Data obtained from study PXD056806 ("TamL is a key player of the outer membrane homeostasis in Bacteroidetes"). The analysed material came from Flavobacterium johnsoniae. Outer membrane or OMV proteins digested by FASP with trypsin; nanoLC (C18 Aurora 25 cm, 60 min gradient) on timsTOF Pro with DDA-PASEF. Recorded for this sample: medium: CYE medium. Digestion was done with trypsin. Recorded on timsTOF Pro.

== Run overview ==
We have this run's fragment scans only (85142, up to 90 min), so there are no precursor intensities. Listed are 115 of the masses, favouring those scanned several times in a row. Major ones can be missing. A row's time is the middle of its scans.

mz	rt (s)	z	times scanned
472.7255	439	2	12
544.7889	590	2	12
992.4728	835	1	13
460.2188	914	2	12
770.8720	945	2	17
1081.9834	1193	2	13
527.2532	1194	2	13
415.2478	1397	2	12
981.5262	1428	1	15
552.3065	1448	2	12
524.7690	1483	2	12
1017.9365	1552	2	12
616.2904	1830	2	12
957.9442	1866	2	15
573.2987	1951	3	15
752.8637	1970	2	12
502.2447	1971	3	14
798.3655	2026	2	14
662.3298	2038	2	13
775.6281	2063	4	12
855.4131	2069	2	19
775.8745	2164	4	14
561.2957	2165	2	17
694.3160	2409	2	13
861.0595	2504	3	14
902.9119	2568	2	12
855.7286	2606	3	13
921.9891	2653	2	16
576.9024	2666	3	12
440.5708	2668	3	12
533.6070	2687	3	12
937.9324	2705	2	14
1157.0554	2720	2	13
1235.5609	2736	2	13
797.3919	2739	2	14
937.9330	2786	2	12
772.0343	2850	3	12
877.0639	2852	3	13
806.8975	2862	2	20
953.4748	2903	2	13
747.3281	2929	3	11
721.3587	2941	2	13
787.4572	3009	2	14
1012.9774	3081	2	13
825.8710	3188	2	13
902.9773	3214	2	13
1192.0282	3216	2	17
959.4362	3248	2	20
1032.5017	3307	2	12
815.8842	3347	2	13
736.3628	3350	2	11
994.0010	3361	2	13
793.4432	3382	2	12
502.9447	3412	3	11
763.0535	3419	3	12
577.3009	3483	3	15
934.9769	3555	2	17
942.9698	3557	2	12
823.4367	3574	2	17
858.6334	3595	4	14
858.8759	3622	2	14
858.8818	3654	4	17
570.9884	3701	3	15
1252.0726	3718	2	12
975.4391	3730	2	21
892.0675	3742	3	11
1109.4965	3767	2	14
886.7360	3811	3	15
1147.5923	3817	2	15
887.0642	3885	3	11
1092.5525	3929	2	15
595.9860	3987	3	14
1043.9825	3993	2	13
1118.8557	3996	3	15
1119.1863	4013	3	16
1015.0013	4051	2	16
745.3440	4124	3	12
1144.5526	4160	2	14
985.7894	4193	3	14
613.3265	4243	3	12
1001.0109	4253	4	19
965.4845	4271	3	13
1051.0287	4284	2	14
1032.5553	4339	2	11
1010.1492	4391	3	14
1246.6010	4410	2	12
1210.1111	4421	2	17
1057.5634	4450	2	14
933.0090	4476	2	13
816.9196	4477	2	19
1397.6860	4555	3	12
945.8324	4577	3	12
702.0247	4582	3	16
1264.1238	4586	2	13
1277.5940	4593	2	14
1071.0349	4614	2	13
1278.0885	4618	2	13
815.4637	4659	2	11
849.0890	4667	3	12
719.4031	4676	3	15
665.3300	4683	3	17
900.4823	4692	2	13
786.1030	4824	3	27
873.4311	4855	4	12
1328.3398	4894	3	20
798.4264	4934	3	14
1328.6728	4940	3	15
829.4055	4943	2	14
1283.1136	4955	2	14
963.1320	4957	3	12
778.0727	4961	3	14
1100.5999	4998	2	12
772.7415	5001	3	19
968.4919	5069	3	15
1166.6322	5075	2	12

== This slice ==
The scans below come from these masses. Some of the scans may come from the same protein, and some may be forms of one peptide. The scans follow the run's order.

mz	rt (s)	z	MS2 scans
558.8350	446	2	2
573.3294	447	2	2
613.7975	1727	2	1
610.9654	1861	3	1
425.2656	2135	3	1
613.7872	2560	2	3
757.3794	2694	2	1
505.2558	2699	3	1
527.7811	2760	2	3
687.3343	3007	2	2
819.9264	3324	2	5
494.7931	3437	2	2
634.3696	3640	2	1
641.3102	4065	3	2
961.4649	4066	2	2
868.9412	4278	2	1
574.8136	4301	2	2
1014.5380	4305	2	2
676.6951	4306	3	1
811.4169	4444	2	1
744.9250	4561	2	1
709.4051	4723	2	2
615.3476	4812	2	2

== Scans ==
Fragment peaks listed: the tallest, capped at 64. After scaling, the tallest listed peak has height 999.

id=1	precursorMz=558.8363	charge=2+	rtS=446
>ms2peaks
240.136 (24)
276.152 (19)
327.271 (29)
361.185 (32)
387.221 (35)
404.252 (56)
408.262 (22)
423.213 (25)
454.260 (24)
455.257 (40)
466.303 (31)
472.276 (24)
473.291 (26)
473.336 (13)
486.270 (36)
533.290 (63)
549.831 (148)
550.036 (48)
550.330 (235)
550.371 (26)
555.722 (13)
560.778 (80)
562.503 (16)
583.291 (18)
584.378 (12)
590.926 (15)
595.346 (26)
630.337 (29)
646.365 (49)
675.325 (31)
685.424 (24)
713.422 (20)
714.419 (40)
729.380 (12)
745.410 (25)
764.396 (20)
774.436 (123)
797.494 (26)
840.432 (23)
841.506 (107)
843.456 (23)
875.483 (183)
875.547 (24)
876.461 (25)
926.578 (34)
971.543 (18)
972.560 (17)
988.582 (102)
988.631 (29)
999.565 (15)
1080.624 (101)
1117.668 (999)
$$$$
Top hit: KLTQIEKEK
Probability correct: 98%
Alternative assignments: none found
From: Uncharacterized protein (SAMN05444388_101917, A0A1M5HM32)
Explained peaks: y2 +EK 276.152, y3 +K 404.252, y4 +E 533.290, y5 +I 646.365, y6 +Q 774.436, y7 +T 875.483, y8 +L 988.582, b5 584.378, b6 +E 713.422, b7 +K 841.506, y3-NH3 387.221, y8-NH3 971.543, y8-NH3 2+ 486.270, b4-NH3 454.260, a6 685.424, precursor-H2O 2+ 549.831, precursor-NH3 2+ 550.330

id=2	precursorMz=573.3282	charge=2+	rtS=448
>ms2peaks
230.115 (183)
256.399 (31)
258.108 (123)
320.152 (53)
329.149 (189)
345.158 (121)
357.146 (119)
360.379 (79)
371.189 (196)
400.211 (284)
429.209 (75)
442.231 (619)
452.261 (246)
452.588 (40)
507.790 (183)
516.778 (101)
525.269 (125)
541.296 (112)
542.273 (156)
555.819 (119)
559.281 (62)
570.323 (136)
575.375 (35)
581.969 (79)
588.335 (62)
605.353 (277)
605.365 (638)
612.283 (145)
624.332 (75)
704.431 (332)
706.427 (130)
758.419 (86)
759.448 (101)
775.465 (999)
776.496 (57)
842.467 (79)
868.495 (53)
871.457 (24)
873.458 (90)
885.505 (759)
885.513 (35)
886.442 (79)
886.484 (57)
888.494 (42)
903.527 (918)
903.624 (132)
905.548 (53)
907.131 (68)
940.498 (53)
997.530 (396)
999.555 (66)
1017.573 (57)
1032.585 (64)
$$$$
Top hit: LEQAVTQTKK
Probability correct: 99%
Alternative assignments: none found
From: Uncharacterized protein (SAMN05444388_101917, A0A1M5HM32)
Explained peaks: y5 605.365, y6 +V 704.431, y7 +A 775.465, y8 +Q 903.527, y8 2+ 452.261, y9 +E 1032.585, y9 2+ 516.778, b3 +LEQ 371.189, b4 +A 442.231, b5 +V 541.296, b8 +TQT 871.457, b9 +K 999.555, y5-NH3 588.335, y8-H2O 885.513, y8-NH3 886.484, y9-H2O 2+ 507.790, b6-H2O 624.332, int TQ 230.115, int EQ 258.108, int EQA 329.149

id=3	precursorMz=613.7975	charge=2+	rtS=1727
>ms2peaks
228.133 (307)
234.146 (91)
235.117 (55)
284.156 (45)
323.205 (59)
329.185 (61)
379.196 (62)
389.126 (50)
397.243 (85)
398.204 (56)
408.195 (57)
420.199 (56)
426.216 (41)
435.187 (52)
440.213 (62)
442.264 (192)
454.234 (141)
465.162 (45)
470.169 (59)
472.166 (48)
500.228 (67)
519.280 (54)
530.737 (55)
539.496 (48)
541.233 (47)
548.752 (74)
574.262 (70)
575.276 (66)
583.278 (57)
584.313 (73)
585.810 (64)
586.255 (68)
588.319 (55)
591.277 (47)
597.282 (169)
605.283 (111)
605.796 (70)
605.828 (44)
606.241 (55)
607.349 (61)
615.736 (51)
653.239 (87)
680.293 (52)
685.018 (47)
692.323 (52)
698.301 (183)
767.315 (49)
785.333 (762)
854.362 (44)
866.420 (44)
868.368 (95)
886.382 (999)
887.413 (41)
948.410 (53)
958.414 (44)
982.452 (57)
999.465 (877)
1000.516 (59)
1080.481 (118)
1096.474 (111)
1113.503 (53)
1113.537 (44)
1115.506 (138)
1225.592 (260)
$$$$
Top hit: INLTSDEGYSK
Probability correct: 99%
Alternative assignments: none found
From: Uncharacterized protein (SAMN05444388_101917, A0A1M5HM32)
Explained peaks: y2 +SK 234.146, y4 +GY 454.234, y5 +E 583.278, y6 +D 698.301, y7 +S 785.333, y8 +T 886.382, y9 +L 999.465, y9 2+ 500.228, y10 +N 1113.503, b2 +IN 228.133, b4 +LT 442.264, b10 1080.481, y3-H2O 379.196, y6-H2O 680.293, y7-H2O 767.315, y8-H2O 868.368, y8-NH3 2+ 435.187, y9-NH3 982.452, y10-NH3 1096.474, y10-NH3 2+ 548.752, b3-H2O 323.205, precursor-NH3 2+ 605.283, int NLT 329.185, int DEGY 465.162

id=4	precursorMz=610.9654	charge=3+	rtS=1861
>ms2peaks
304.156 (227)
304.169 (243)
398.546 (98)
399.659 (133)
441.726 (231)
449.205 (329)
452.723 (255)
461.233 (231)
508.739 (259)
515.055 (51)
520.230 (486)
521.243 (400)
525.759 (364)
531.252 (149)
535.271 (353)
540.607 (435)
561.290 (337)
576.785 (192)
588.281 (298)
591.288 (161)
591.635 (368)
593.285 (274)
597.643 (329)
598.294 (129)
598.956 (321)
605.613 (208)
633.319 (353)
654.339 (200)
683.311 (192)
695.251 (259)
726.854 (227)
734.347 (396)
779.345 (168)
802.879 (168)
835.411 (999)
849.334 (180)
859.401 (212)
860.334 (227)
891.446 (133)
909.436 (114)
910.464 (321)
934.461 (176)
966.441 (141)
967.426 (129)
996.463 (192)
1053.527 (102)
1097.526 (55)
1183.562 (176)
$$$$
Top hit: LNDTHQSLSTTITDER
Probability correct: 45%
Alternative assignments: INDTHQSLSTTITDER (prob. 45%)
From: Sensor histidine kinase (BKM63_19305, A0A1J7BN31)
Explained peaks for the leading candidate: y2 +ER 304.156, y4 +TD 520.230, y5 +I 633.319, y7 +TT 835.411, y15 2+ 859.401, b8 909.436, b9 +S 996.463, b10 +T 1097.526, y8-H2O 2+ 452.723, b7-NH3 779.345, b8-H2O 891.446

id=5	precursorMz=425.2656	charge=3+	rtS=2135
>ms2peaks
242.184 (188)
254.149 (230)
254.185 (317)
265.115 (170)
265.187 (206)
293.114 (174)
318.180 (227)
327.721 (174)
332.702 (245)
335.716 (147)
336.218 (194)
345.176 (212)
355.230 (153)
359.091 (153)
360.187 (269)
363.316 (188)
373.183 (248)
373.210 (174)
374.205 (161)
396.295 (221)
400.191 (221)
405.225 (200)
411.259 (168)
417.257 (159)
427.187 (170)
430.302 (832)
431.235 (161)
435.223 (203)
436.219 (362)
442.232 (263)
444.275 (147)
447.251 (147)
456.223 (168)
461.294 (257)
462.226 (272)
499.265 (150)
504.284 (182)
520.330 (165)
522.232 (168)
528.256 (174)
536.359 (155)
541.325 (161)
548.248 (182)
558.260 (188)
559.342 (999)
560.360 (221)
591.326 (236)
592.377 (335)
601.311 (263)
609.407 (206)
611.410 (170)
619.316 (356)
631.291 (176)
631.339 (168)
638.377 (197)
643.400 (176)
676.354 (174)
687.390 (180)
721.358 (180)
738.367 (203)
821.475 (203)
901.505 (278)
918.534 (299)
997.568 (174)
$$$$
Top hit: KVKPVYEGILK
Probability correct: 98%
Alternative assignments: none found
From: ATP-binding cassette, subfamily B, MsbA (SAMN05444388_10396, A0A1M5KJ47)
Explained peaks: y4 430.302, y5 +E 559.342, y7 +VY 821.475, y8 +P 918.534, b8 901.505, y2-H2O 242.184, y5-H2O 541.325, b9-NH3 997.568

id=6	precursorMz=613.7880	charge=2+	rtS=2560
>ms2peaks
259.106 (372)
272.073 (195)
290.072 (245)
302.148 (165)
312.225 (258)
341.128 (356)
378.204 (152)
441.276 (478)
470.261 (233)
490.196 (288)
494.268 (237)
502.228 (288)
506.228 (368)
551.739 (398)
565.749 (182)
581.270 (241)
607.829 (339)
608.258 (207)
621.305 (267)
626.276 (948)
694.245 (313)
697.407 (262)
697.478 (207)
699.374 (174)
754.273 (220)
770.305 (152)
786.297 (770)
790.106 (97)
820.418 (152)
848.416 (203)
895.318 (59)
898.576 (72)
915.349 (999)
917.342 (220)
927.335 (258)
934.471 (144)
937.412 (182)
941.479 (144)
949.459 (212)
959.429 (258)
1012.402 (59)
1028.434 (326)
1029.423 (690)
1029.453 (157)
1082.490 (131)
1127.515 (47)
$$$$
Top hit: VVLEC[Carbamidomethyl]SFC[Carbamidomethyl]GR
Probability correct: 99%
Alternative assignments: none found
From: ATP-dependent Clp protease ATP-binding subunit ClpX (clpX, A5FJ88)
Explained peaks: y5 626.276, y6 +C[Carbamidomethyl] 786.297, y7 +E 915.349, y8 +L 1028.434, y9 +V 1127.515, b3 +VVL 312.225, b4 +E 441.276, y5-H2O 608.258, int LEC[Carbamidomethyl]S 490.196

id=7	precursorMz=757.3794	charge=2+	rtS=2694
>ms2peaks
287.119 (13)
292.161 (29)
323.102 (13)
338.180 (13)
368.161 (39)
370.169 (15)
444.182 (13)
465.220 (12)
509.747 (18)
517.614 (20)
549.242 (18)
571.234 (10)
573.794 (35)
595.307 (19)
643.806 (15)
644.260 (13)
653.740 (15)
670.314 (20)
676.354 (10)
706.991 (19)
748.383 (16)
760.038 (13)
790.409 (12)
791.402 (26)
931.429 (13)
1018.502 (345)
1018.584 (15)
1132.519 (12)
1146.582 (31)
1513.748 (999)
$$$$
Top hit: GFYKPMGVSGDSLR
Probability correct: 90%
Alternative assignments: none found
From: Uncharacterized protein (SAMN05444388_101917, A0A1M5HM32)
Explained peaks: y10 2+ 509.747, y11 +K 1146.582, y11 2+ 573.794, b3 +GFY 368.161, b13 2+ 670.314

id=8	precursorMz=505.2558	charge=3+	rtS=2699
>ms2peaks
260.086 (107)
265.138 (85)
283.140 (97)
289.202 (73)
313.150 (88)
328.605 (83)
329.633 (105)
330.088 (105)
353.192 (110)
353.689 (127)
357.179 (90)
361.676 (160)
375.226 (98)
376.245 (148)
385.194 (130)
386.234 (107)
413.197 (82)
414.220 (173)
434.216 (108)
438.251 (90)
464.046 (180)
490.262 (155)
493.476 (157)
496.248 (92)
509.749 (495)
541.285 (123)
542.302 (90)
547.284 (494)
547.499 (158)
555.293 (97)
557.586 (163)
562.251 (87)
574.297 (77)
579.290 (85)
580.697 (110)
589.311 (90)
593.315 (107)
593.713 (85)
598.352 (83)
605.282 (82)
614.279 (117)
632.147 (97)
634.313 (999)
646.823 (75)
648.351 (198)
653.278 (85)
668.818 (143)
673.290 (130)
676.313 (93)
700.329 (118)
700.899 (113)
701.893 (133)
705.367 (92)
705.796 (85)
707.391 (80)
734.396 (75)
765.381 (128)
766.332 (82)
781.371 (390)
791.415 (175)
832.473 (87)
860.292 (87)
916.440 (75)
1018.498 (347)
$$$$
Top hit: GFYKPMGVSGDSLR
Probability correct: 90%
Alternative assignments: none found
From: Uncharacterized protein (SAMN05444388_101917, A0A1M5HM32)
Explained peaks: y4 490.262, y5 +G 547.284, y6 +S 634.313, y10 1018.498, y10 2+ 509.749, b4 496.248, b5 +P 593.315, b7 +MG 781.371, y5-H2O 2+ 265.138, y12-NH3 2+ 646.823, int SGD 260.086, int KPMG 414.220

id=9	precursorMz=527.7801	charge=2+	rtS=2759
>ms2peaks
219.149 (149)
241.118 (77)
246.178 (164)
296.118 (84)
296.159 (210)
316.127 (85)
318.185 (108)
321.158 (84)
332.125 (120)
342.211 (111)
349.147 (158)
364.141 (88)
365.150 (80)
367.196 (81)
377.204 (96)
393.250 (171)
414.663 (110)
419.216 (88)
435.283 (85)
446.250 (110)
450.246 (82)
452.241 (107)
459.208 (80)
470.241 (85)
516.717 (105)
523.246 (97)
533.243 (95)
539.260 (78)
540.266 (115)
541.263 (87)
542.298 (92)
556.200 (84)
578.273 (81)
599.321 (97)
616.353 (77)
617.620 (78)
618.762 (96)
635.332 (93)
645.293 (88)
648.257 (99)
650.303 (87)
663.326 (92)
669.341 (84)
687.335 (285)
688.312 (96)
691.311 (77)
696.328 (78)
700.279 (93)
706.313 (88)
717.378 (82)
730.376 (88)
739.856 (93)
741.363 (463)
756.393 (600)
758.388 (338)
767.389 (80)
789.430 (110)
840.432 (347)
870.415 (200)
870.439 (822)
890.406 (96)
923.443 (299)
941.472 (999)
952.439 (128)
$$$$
Top hit: IANAYEFVK
Probability correct: 99%
Alternative assignments: none found
From: ATP-binding cassette, subfamily B, MsbA (SAMN05444388_10396, A0A1M5KJ47)
Explained peaks: y2 +VK 246.178, y3 +F 393.250, y6 +AYE 756.393, y7 +N 870.439, y8 +A 941.472, b6-NH3 645.293

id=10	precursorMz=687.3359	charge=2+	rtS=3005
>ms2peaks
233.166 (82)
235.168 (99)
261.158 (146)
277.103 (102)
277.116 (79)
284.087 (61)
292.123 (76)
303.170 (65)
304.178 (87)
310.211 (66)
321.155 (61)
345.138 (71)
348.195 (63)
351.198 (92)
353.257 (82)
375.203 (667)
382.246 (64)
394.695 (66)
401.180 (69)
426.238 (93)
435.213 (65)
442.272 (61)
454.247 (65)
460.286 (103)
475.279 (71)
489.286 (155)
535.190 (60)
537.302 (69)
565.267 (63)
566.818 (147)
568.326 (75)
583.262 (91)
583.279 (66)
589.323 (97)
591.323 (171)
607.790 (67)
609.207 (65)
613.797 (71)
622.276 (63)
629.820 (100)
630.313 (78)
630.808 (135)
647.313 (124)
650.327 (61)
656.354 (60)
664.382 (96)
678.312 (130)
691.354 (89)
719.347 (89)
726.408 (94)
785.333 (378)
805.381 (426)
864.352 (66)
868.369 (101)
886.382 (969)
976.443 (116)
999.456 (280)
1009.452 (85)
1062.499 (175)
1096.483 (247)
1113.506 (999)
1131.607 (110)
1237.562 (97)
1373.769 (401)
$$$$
Against scan 3, this peptide measures about 147.08 Da heavier. Shared peaks include scan 3's y5, y7, y8, y9 and y10. Moved by the same mass: that scan's b2 to 375.203 (b3 here).
Top hit: FINLTSDEGYSK
Probability correct: 99%
Alternative assignments: none found
From: Uncharacterized protein (SAMN05444388_101917, A0A1M5HM32)
Explained peaks: y5 583.279, y7 +SD 785.333, y8 +T 886.382, y9 +L 999.456, y10 +N 1113.506, y11 2+ +I 613.797, b2 +FI 261.158, b3 +N 375.203, b5 +LT 589.323, y5-H2O 565.267, y8-H2O 868.369, y10-NH3 1096.483, a2 233.166
Likely co-fragmented peptide: LPVAWSASAADQR (2+), giving b3 310.211, y6 647.313, y8 805.381, y10 1062.499

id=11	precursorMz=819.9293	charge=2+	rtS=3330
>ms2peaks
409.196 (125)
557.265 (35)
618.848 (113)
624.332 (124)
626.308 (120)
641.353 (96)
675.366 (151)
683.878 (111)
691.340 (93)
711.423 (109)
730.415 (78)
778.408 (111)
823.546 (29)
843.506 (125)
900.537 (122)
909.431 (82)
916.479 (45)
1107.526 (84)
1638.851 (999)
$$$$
Top hit: C[Carbamidomethyl]IEQAHGIVLEELK
Probability correct: 90%
Alternative assignments: none found
From: ATP-dependent Clp protease ATP-binding subunit ClpX (clpX, A5FJ88)
Explained peaks: y7 843.506, y8 +G 900.537, y11 2+ +QAH 618.848, b8 909.431, precursor 1638.851

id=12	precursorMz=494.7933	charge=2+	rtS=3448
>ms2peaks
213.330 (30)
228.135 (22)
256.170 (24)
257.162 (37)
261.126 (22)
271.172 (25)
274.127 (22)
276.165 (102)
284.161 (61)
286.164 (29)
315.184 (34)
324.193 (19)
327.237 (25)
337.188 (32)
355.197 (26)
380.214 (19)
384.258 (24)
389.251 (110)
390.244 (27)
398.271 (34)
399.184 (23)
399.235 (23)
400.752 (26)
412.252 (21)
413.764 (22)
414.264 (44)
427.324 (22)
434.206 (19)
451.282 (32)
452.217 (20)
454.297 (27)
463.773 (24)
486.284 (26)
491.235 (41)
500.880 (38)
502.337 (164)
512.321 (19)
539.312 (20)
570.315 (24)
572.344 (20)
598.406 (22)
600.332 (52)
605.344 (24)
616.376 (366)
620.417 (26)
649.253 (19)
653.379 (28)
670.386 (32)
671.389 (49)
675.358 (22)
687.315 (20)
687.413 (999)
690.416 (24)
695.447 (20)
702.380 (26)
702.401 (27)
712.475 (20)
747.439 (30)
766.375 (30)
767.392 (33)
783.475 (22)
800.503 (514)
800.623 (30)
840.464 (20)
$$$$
Top hit: STIANLLTR
Probability correct: 99%
Alternative assignments: none found
From: ATP-binding cassette, subfamily B, MsbA (SAMN05444388_10396, A0A1M5KJ47)
Explained peaks: y2 +TR 276.165, y3 +L 389.251, y4 +L 502.337, y5 +N 616.376, y6 +A 687.413, y7 +I 800.503, y7 2+ 400.752, y8 2+ +T 451.282, b6 600.332, y6-NH3 670.386, y7-NH3 783.475, b3-H2O 284.161, b4-H2O 355.197, precursor-NH3 2+ 486.284, int NL 228.135, int IANL 412.252

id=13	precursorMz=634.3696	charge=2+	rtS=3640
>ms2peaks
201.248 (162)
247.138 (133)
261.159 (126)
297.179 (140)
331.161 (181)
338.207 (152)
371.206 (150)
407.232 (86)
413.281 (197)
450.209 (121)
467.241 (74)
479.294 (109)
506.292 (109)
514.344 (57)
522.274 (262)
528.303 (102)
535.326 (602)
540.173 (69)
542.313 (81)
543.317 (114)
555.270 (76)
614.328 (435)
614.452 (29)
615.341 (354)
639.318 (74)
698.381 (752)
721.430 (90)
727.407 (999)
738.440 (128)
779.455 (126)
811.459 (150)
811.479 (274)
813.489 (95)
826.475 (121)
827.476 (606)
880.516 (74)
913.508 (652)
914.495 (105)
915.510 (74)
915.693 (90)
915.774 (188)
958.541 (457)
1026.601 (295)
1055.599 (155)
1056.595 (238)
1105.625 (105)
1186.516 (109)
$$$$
Top hit: IVPFIYPYKK
Probability correct: 90%
Alternative assignments: none found
From: ATP-binding cassette, subfamily B, MsbA (SAMN05444388_10396, A0A1M5KJ47)
Explained peaks: y4 535.326, y5 +Y 698.381, y6 +I 811.479, y7 +F 958.541, y8 +P 1055.599, y8 2+ 528.303

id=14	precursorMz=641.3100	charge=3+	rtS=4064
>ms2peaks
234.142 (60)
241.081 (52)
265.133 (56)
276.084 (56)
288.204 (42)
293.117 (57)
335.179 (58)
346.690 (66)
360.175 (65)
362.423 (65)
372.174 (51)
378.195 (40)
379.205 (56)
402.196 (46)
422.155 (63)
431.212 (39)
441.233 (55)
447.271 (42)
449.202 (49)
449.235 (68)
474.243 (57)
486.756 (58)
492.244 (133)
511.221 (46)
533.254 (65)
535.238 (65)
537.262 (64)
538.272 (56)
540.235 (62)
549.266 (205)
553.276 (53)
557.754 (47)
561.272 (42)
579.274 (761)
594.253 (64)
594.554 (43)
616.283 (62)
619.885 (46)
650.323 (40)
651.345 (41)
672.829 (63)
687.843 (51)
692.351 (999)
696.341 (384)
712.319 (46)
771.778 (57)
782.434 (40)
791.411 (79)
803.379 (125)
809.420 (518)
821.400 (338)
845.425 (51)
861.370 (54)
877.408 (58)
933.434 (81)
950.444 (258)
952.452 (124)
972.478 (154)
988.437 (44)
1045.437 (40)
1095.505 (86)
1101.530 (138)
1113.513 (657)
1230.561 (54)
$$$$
Top hit: GKTDFFIYEELSNSGSK
Probability correct: 99%
Alternative assignments: none found
From: Uncharacterized protein (SAMN05444388_101917, A0A1M5HM32)
Explained peaks: y2 +SK 234.142, y4 +SG 378.195, y5 +N 492.244, y6 +S 579.274, y7 +L 692.351, y8 +E 821.400, y9 +E 950.444, y10 +Y 1113.513, b4 402.196, b5 +F 549.266, b6 +F 696.341, b7 +I 809.420, b8 +Y 972.478, b9 +E 1101.530, b10 +E 1230.561, y6-H2O 561.272, y8-H2O 803.379, y9-NH3 933.434, y10-H2O 1095.505, b7-H2O 791.411, int EEL 372.174, int YEE 422.155, int TDFF 511.221, int IYEE 535.238

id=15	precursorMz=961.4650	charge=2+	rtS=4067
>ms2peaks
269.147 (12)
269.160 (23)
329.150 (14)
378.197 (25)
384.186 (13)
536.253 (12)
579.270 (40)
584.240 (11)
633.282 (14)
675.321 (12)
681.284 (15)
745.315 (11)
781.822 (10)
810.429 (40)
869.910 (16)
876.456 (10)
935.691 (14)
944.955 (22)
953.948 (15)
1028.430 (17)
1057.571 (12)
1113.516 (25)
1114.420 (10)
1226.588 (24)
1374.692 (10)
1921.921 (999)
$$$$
Same neutral mass as scan 14, in a different charge state and at about the same time. Shared peaks include scan 14's y4, y6 and y10.
Top hit: GKTDFFIYEELSNSGSK
Probability correct: 90%
Alternative assignments: none found
From: Uncharacterized protein (SAMN05444388_101917, A0A1M5HM32)
Explained peaks: y4 378.197, y6 +SN 579.270, y10 1113.516, y11 +I 1226.588, y7-NH3 675.321, b3-H2O 269.160, b4-H2O 384.186, precursor 1921.921

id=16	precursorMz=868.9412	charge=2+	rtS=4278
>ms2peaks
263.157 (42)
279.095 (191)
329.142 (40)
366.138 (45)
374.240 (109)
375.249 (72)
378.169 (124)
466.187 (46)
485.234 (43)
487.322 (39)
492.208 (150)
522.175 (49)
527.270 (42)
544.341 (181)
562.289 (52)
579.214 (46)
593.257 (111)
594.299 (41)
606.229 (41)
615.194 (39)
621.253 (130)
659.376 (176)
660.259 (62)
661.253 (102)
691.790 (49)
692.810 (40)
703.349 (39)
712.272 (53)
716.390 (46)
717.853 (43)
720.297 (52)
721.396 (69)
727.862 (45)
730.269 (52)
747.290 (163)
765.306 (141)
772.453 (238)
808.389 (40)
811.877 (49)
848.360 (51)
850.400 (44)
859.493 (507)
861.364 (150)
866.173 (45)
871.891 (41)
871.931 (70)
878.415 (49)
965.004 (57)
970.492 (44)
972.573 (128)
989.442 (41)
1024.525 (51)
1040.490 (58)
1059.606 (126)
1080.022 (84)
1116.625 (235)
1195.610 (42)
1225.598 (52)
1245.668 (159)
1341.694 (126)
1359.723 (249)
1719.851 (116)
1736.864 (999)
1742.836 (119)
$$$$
Top hit: YDVNEGSISIDGINIK
Probability correct: 99%
Alternative assignments: none found
From: ATP-binding cassette, subfamily B, MsbA (SAMN05444388_10396, A0A1M5KJ47)
Explained peaks: y3 +NIK 374.240, y4 +I 487.322, y5 +G 544.341, y6 +D 659.376, y7 +I 772.453, y8 +S 859.493, y9 +I 972.573, y10 +S 1059.606, y11 +G 1116.625, y12 +E 1245.668, y13 +N 1359.723, b2 +YD 279.095, b3 +V 378.169, b4 +N 492.208, b5 +E 621.253, b7 +GS 765.306, y13-H2O 1341.694, b6-H2O 660.259, b6-NH3 661.253, b7-H2O 747.290, b8-NH3 861.364, a5 593.257, precursor 1736.864

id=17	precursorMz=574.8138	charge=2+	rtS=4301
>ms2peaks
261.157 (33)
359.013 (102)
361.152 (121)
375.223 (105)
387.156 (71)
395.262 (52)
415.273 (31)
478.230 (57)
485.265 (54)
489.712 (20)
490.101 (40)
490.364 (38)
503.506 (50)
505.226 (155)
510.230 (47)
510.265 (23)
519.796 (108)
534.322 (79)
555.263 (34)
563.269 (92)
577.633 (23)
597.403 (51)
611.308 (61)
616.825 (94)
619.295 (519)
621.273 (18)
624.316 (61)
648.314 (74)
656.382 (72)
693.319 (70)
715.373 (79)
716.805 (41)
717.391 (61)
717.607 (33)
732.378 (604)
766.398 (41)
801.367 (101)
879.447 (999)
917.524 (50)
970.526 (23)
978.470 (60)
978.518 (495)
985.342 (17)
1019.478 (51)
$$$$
Top hit: GIVFIDEIDK
Probability correct: 99%
Alternative assignments: none found
From: ATP-dependent Clp protease ATP-binding subunit ClpX (clpX, A5FJ88)
Explained peaks: y3 +IDK 375.223, y5 +DE 619.295, y6 +I 732.378, y7 +F 879.447, y8 +V 978.518

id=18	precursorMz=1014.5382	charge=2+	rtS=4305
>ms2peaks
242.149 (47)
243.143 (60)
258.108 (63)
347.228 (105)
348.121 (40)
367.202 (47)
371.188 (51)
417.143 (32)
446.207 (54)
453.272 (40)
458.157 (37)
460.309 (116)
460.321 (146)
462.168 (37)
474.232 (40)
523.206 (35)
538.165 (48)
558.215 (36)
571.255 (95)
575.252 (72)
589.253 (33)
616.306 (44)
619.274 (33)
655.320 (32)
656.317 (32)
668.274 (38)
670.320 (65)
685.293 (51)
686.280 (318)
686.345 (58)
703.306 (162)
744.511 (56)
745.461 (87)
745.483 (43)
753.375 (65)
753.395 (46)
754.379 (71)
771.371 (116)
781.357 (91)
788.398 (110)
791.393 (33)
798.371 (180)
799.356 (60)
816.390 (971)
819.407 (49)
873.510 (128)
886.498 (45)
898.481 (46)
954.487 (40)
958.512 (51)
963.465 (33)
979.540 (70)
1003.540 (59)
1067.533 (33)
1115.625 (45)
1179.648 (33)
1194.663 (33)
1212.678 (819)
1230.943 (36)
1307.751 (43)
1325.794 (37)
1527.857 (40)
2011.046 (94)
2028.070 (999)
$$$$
Top hit: IQEMSNIPLEEGQVIISK
Probability correct: 90%
Alternative assignments: none found
From: CcoQ/FixQ family Cbb3-type cytochrome c oxidase assembly chaperone (SAMN05444388_105282, A0A1M5P954)
Explained peaks: y3 +ISK 347.228, y4 +I 460.309, y8 873.510, y10 +LE 1115.625, y11 +P 1212.678, b2 +IQ 242.149, b3 +E 371.188, b6 +MSN 703.306, b7 +I 816.390, y11-H2O 1194.663, y12-H2O 1307.751, b5-H2O 571.255, b6-H2O 685.293, b6-NH3 686.280, b7-H2O 798.371, b7-NH3 799.356, a7 788.398, precursor 2028.070, int QE 258.108, int EMS 348.121, int MSNI 446.207, int IPLE 453.272

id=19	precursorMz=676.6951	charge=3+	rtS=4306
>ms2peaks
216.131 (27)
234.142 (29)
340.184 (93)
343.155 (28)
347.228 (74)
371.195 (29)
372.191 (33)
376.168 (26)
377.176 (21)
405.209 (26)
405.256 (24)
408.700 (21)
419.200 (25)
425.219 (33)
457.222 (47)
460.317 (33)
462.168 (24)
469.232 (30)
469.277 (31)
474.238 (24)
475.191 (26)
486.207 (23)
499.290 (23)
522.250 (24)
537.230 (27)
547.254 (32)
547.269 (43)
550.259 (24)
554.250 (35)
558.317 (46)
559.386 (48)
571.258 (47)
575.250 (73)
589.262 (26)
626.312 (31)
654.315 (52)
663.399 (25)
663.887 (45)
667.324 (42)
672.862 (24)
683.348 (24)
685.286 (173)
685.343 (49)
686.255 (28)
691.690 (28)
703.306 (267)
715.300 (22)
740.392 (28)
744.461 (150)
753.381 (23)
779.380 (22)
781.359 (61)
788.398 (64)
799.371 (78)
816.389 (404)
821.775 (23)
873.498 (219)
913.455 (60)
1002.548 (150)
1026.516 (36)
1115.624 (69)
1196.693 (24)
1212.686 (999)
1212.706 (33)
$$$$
The same neutral mass as scan 18, in a different charge state and at about the same time. The peaks in common include that scan's b3, b6, b7, y3, y4, y8, y10 and y11.
Top hit: IQEMSNIPLEEGQVIISK
Probability correct: 99%
Alternative assignments: none found
From: CcoQ/FixQ family Cbb3-type cytochrome c oxidase assembly chaperone (SAMN05444388_105282, A0A1M5P954)
Explained peaks: y2 +SK 234.142, y3 +I 347.228, y4 +I 460.317, y5 +V 559.386, y7 +GQ 744.461, y8 +E 873.498, y9 +E 1002.548, y10 +L 1115.624, y10 2+ 558.317, y11 +P 1212.686, y12 2+ +I 663.399, b3 +IQE 371.195, b5 +MS 589.262, b6 +N 703.306, b7 +I 816.389, b8 +P 913.455, b9 +L 1026.516, y2-H2O 216.131, b5-H2O 571.258, b6-H2O 685.286, b7-NH3 799.371, a7 788.398, int PLE 340.184, int EMSN 462.168, int PLEE 469.232

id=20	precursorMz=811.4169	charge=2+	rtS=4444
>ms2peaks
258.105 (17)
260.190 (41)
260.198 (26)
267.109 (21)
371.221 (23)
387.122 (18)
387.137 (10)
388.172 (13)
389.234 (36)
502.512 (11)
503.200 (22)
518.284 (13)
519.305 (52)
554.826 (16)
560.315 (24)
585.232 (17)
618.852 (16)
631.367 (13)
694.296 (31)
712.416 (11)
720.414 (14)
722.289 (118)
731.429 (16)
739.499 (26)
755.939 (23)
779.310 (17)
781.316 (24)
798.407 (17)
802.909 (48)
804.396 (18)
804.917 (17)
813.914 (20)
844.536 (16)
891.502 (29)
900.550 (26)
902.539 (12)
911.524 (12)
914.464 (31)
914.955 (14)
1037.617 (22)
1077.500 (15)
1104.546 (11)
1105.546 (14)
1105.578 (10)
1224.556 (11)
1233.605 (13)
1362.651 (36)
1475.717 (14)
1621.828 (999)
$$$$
Top hit: C[Carbamidomethyl]IEQ[Ammonia-loss]AHGIVLEELK
Probability correct: 50%
Alternative assignments: none found
From: ATP-dependent Clp protease ATP-binding subunit ClpX (clpX, A5FJ88), if the peptide is right
Explained peaks: y2 +LK 260.198, y3 +E 389.234, y4 +E 518.284, y5 +L 631.367, y8 +GIV 900.550, y9 +H 1037.617, y9 2+ 519.305, y10 2+ +A 554.826, b5 585.232, b6 +H 722.289, b7 +G 779.310, b10 +IVL 1104.546, b11 +E 1233.605, b12 +E 1362.651, b13 +L 1475.717, y6-H2O 712.416, a6 694.296, precursor-NH3 2+ 802.909, precursor 1621.828, b10 isotope 1105.546

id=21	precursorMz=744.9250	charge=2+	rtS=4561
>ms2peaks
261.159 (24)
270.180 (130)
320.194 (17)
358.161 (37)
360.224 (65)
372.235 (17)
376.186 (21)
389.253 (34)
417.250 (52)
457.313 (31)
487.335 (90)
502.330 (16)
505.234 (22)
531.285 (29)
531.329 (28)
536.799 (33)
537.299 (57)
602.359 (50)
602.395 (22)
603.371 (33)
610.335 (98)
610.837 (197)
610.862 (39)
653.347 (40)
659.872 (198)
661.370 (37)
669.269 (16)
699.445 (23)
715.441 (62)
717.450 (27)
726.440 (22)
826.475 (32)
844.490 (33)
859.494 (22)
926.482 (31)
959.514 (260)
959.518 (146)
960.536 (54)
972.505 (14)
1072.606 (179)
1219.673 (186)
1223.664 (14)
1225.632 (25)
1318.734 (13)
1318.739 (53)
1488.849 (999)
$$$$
Relative to scan 17, this peptide measures about 340.22 Da heavier. Shifted by that mass: scan 17's y3 to 715.441 (y6 here), y5 to 959.514 (y8 here), y6 to 1072.606 (y9 here), y7 to 1219.673 (y10 here), y8 to 1318.734 (y11 here).
Top hit: GIVFIDEIDKIAR
Probability correct: 99%
Alternative assignments: none found
From: ATP-dependent Clp protease ATP-binding subunit ClpX (clpX, A5FJ88)
Explained peaks: y4 487.335, y5 +D 602.359, y6 +I 715.441, y7 +E 844.490, y8 +D 959.514, y9 +I 1072.606, y9 2+ 536.799, y10 +F 1219.673, y10 2+ 610.335, y11 +V 1318.734, y11 2+ 659.872, b3 +GIV 270.180, b4 +F 417.250, y7-H2O 826.475, a4 389.253, precursor 1488.849, int IDE 358.161, int FID 376.186

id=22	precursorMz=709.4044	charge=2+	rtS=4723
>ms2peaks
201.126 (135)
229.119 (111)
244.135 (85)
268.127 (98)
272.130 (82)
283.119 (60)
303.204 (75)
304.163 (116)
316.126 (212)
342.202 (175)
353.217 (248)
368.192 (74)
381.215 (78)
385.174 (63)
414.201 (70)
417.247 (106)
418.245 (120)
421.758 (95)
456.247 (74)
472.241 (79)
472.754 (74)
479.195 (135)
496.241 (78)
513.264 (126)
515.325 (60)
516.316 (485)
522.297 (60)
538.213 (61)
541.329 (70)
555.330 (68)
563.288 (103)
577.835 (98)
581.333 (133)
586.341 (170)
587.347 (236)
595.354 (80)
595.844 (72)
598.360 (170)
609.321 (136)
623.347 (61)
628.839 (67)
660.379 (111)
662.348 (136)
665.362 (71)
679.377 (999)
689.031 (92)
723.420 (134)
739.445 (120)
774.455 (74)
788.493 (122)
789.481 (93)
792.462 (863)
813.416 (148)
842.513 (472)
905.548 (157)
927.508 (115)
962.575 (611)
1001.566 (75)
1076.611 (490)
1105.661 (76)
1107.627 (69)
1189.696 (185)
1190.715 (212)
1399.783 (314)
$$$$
Top hit: VELNGLLYVIER
Probability correct: 99%
Alternative assignments: none found
From: Uncharacterized protein (SAMN05444388_101917, A0A1M5HM32)
Explained peaks: y2 +ER 304.163, y3 +I 417.247, y4 +V 516.316, y5 +Y 679.377, y6 +L 792.462, y7 +L 905.548, y8 +G 962.575, y9 +N 1076.611, y10 +L 1189.696, y10 2+ 595.354, b2 +VE 229.119, b3 +L 342.202, b4 +N 456.247, b5 +G 513.264, b7 +LL 739.445, b9 +YV 1001.566, y5-NH3 662.348, y6-H2O 774.455, y10-H2O 2+ 586.341, b5-NH3 496.241, b6-NH3 609.321, a2 201.126, int ELNG 414.201

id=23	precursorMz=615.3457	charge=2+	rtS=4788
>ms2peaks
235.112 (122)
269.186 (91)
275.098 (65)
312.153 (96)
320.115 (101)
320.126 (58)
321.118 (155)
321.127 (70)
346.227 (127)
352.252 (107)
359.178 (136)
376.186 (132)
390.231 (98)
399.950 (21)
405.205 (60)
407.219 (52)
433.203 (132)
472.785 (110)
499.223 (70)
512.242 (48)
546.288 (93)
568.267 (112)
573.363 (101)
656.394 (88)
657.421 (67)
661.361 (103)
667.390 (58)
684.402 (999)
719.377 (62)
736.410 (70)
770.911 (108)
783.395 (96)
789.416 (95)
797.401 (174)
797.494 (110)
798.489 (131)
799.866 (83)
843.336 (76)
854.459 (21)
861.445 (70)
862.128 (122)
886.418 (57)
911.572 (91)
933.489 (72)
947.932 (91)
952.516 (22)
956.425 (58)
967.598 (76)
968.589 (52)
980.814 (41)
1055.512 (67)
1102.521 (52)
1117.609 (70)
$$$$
Top hit: DFGLIPEIIGR
Probability correct: 90%
Alternative assignments: none found
From: ATP-dependent Clp protease ATP-binding subunit ClpX (clpX, A5FJ88)
Explained peaks: y6 684.402, y7 +I 797.494, y9 +GL 967.598, b3 +DFG 320.126, b4 +L 433.203, b5 +I 546.288, y6-NH3 667.390, a2 235.112

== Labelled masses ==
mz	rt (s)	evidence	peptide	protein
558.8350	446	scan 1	KLTQIEKEK	Uncharacterized protein (A0A1M5HM32)
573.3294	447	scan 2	LEQAVTQTKK	Uncharacterized protein (A0A1M5HM32)
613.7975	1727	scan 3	INLTSDEGYSK	Uncharacterized protein (A0A1M5HM32)
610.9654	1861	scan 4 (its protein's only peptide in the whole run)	LNDTHQSLSTTITDER (I or L uncertain)	Sensor histidine kinase (A0A1J7BN31) (rests on one peptide)
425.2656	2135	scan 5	KVKPVYEGILK	ATP-binding cassette, subfamily B, MsbA (A0A1M5KJ47)
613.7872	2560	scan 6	VVLEC[Carbamidomethyl]SFC[Carbamidomethyl]GR	clpX
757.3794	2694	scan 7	GFYKPMGVSGDSLR	Uncharacterized protein (A0A1M5HM32)
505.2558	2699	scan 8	GFYKPMGVSGDSLR	Uncharacterized protein (A0A1M5HM32)
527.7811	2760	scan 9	IANAYEFVK	ATP-binding cassette, subfamily B, MsbA (A0A1M5KJ47)
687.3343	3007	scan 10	FINLTSDEGYSK	Uncharacterized protein (A0A1M5HM32)
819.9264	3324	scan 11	C[Carbamidomethyl]IEQAHGIVLEELK	clpX
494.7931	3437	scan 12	STIANLLTR	ATP-binding cassette, subfamily B, MsbA (A0A1M5KJ47)
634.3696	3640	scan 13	IVPFIYPYKK	ATP-binding cassette, subfamily B, MsbA (A0A1M5KJ47)
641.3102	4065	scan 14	GKTDFFIYEELSNSGSK	Uncharacterized protein (A0A1M5HM32)
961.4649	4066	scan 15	GKTDFFIYEELSNSGSK	Uncharacterized protein (A0A1M5HM32)
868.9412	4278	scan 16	YDVNEGSISIDGINIK	ATP-binding cassette, subfamily B, MsbA (A0A1M5KJ47)
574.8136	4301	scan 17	GIVFIDEIDK	clpX
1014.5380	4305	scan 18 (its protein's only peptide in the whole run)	IQEMSNIPLEEGQVIISK	CcoQ/FixQ family Cbb3-type cytochrome c oxidase assembly chaperone (A0A1M5P954) (rests on one peptide)
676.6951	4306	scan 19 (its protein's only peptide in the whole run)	IQEMSNIPLEEGQVIISK	CcoQ/FixQ family Cbb3-type cytochrome c oxidase assembly chaperone (A0A1M5P954) (rests on one peptide)
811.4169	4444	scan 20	C[Carbamidomethyl]IEQ[Ammonia-loss]AHGIVLEELK (uncertain)	clpX, if the peptide is right
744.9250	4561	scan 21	GIVFIDEIDKIAR	clpX
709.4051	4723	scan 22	VELNGLLYVIER	Uncharacterized protein (A0A1M5HM32)
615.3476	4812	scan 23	DFGLIPEIIGR	clpX

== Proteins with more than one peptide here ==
- Scans 1, 2, 3, 7, 8, 10, 14, 15 and 22: 7 peptides of Uncharacterized protein (SAMN05444388_101917, A0A1M5HM32). These scans cover residues 33-46, 65-76, 86-97, 167-184 and 302-318 of its 559 residues.
- Scans 5, 9, 12, 13 and 16: 5 peptides of ATP-binding cassette, subfamily B, MsbA (SAMN05444388_10396, A0A1M5KJ47). These scans cover residues 7-16, 54-64, 410-418, 420-435 and 482-490 of its 609 residues.
- Scans 6, 11, 17, 21 and 23: 5 peptides of ATP-dependent Clp protease ATP-binding subunit ClpX (clpX, A5FJ88). These scans cover residues 4-13, 33-46, 174-186 and 289-299 of its 410 residues. Scan 20 may belong here too.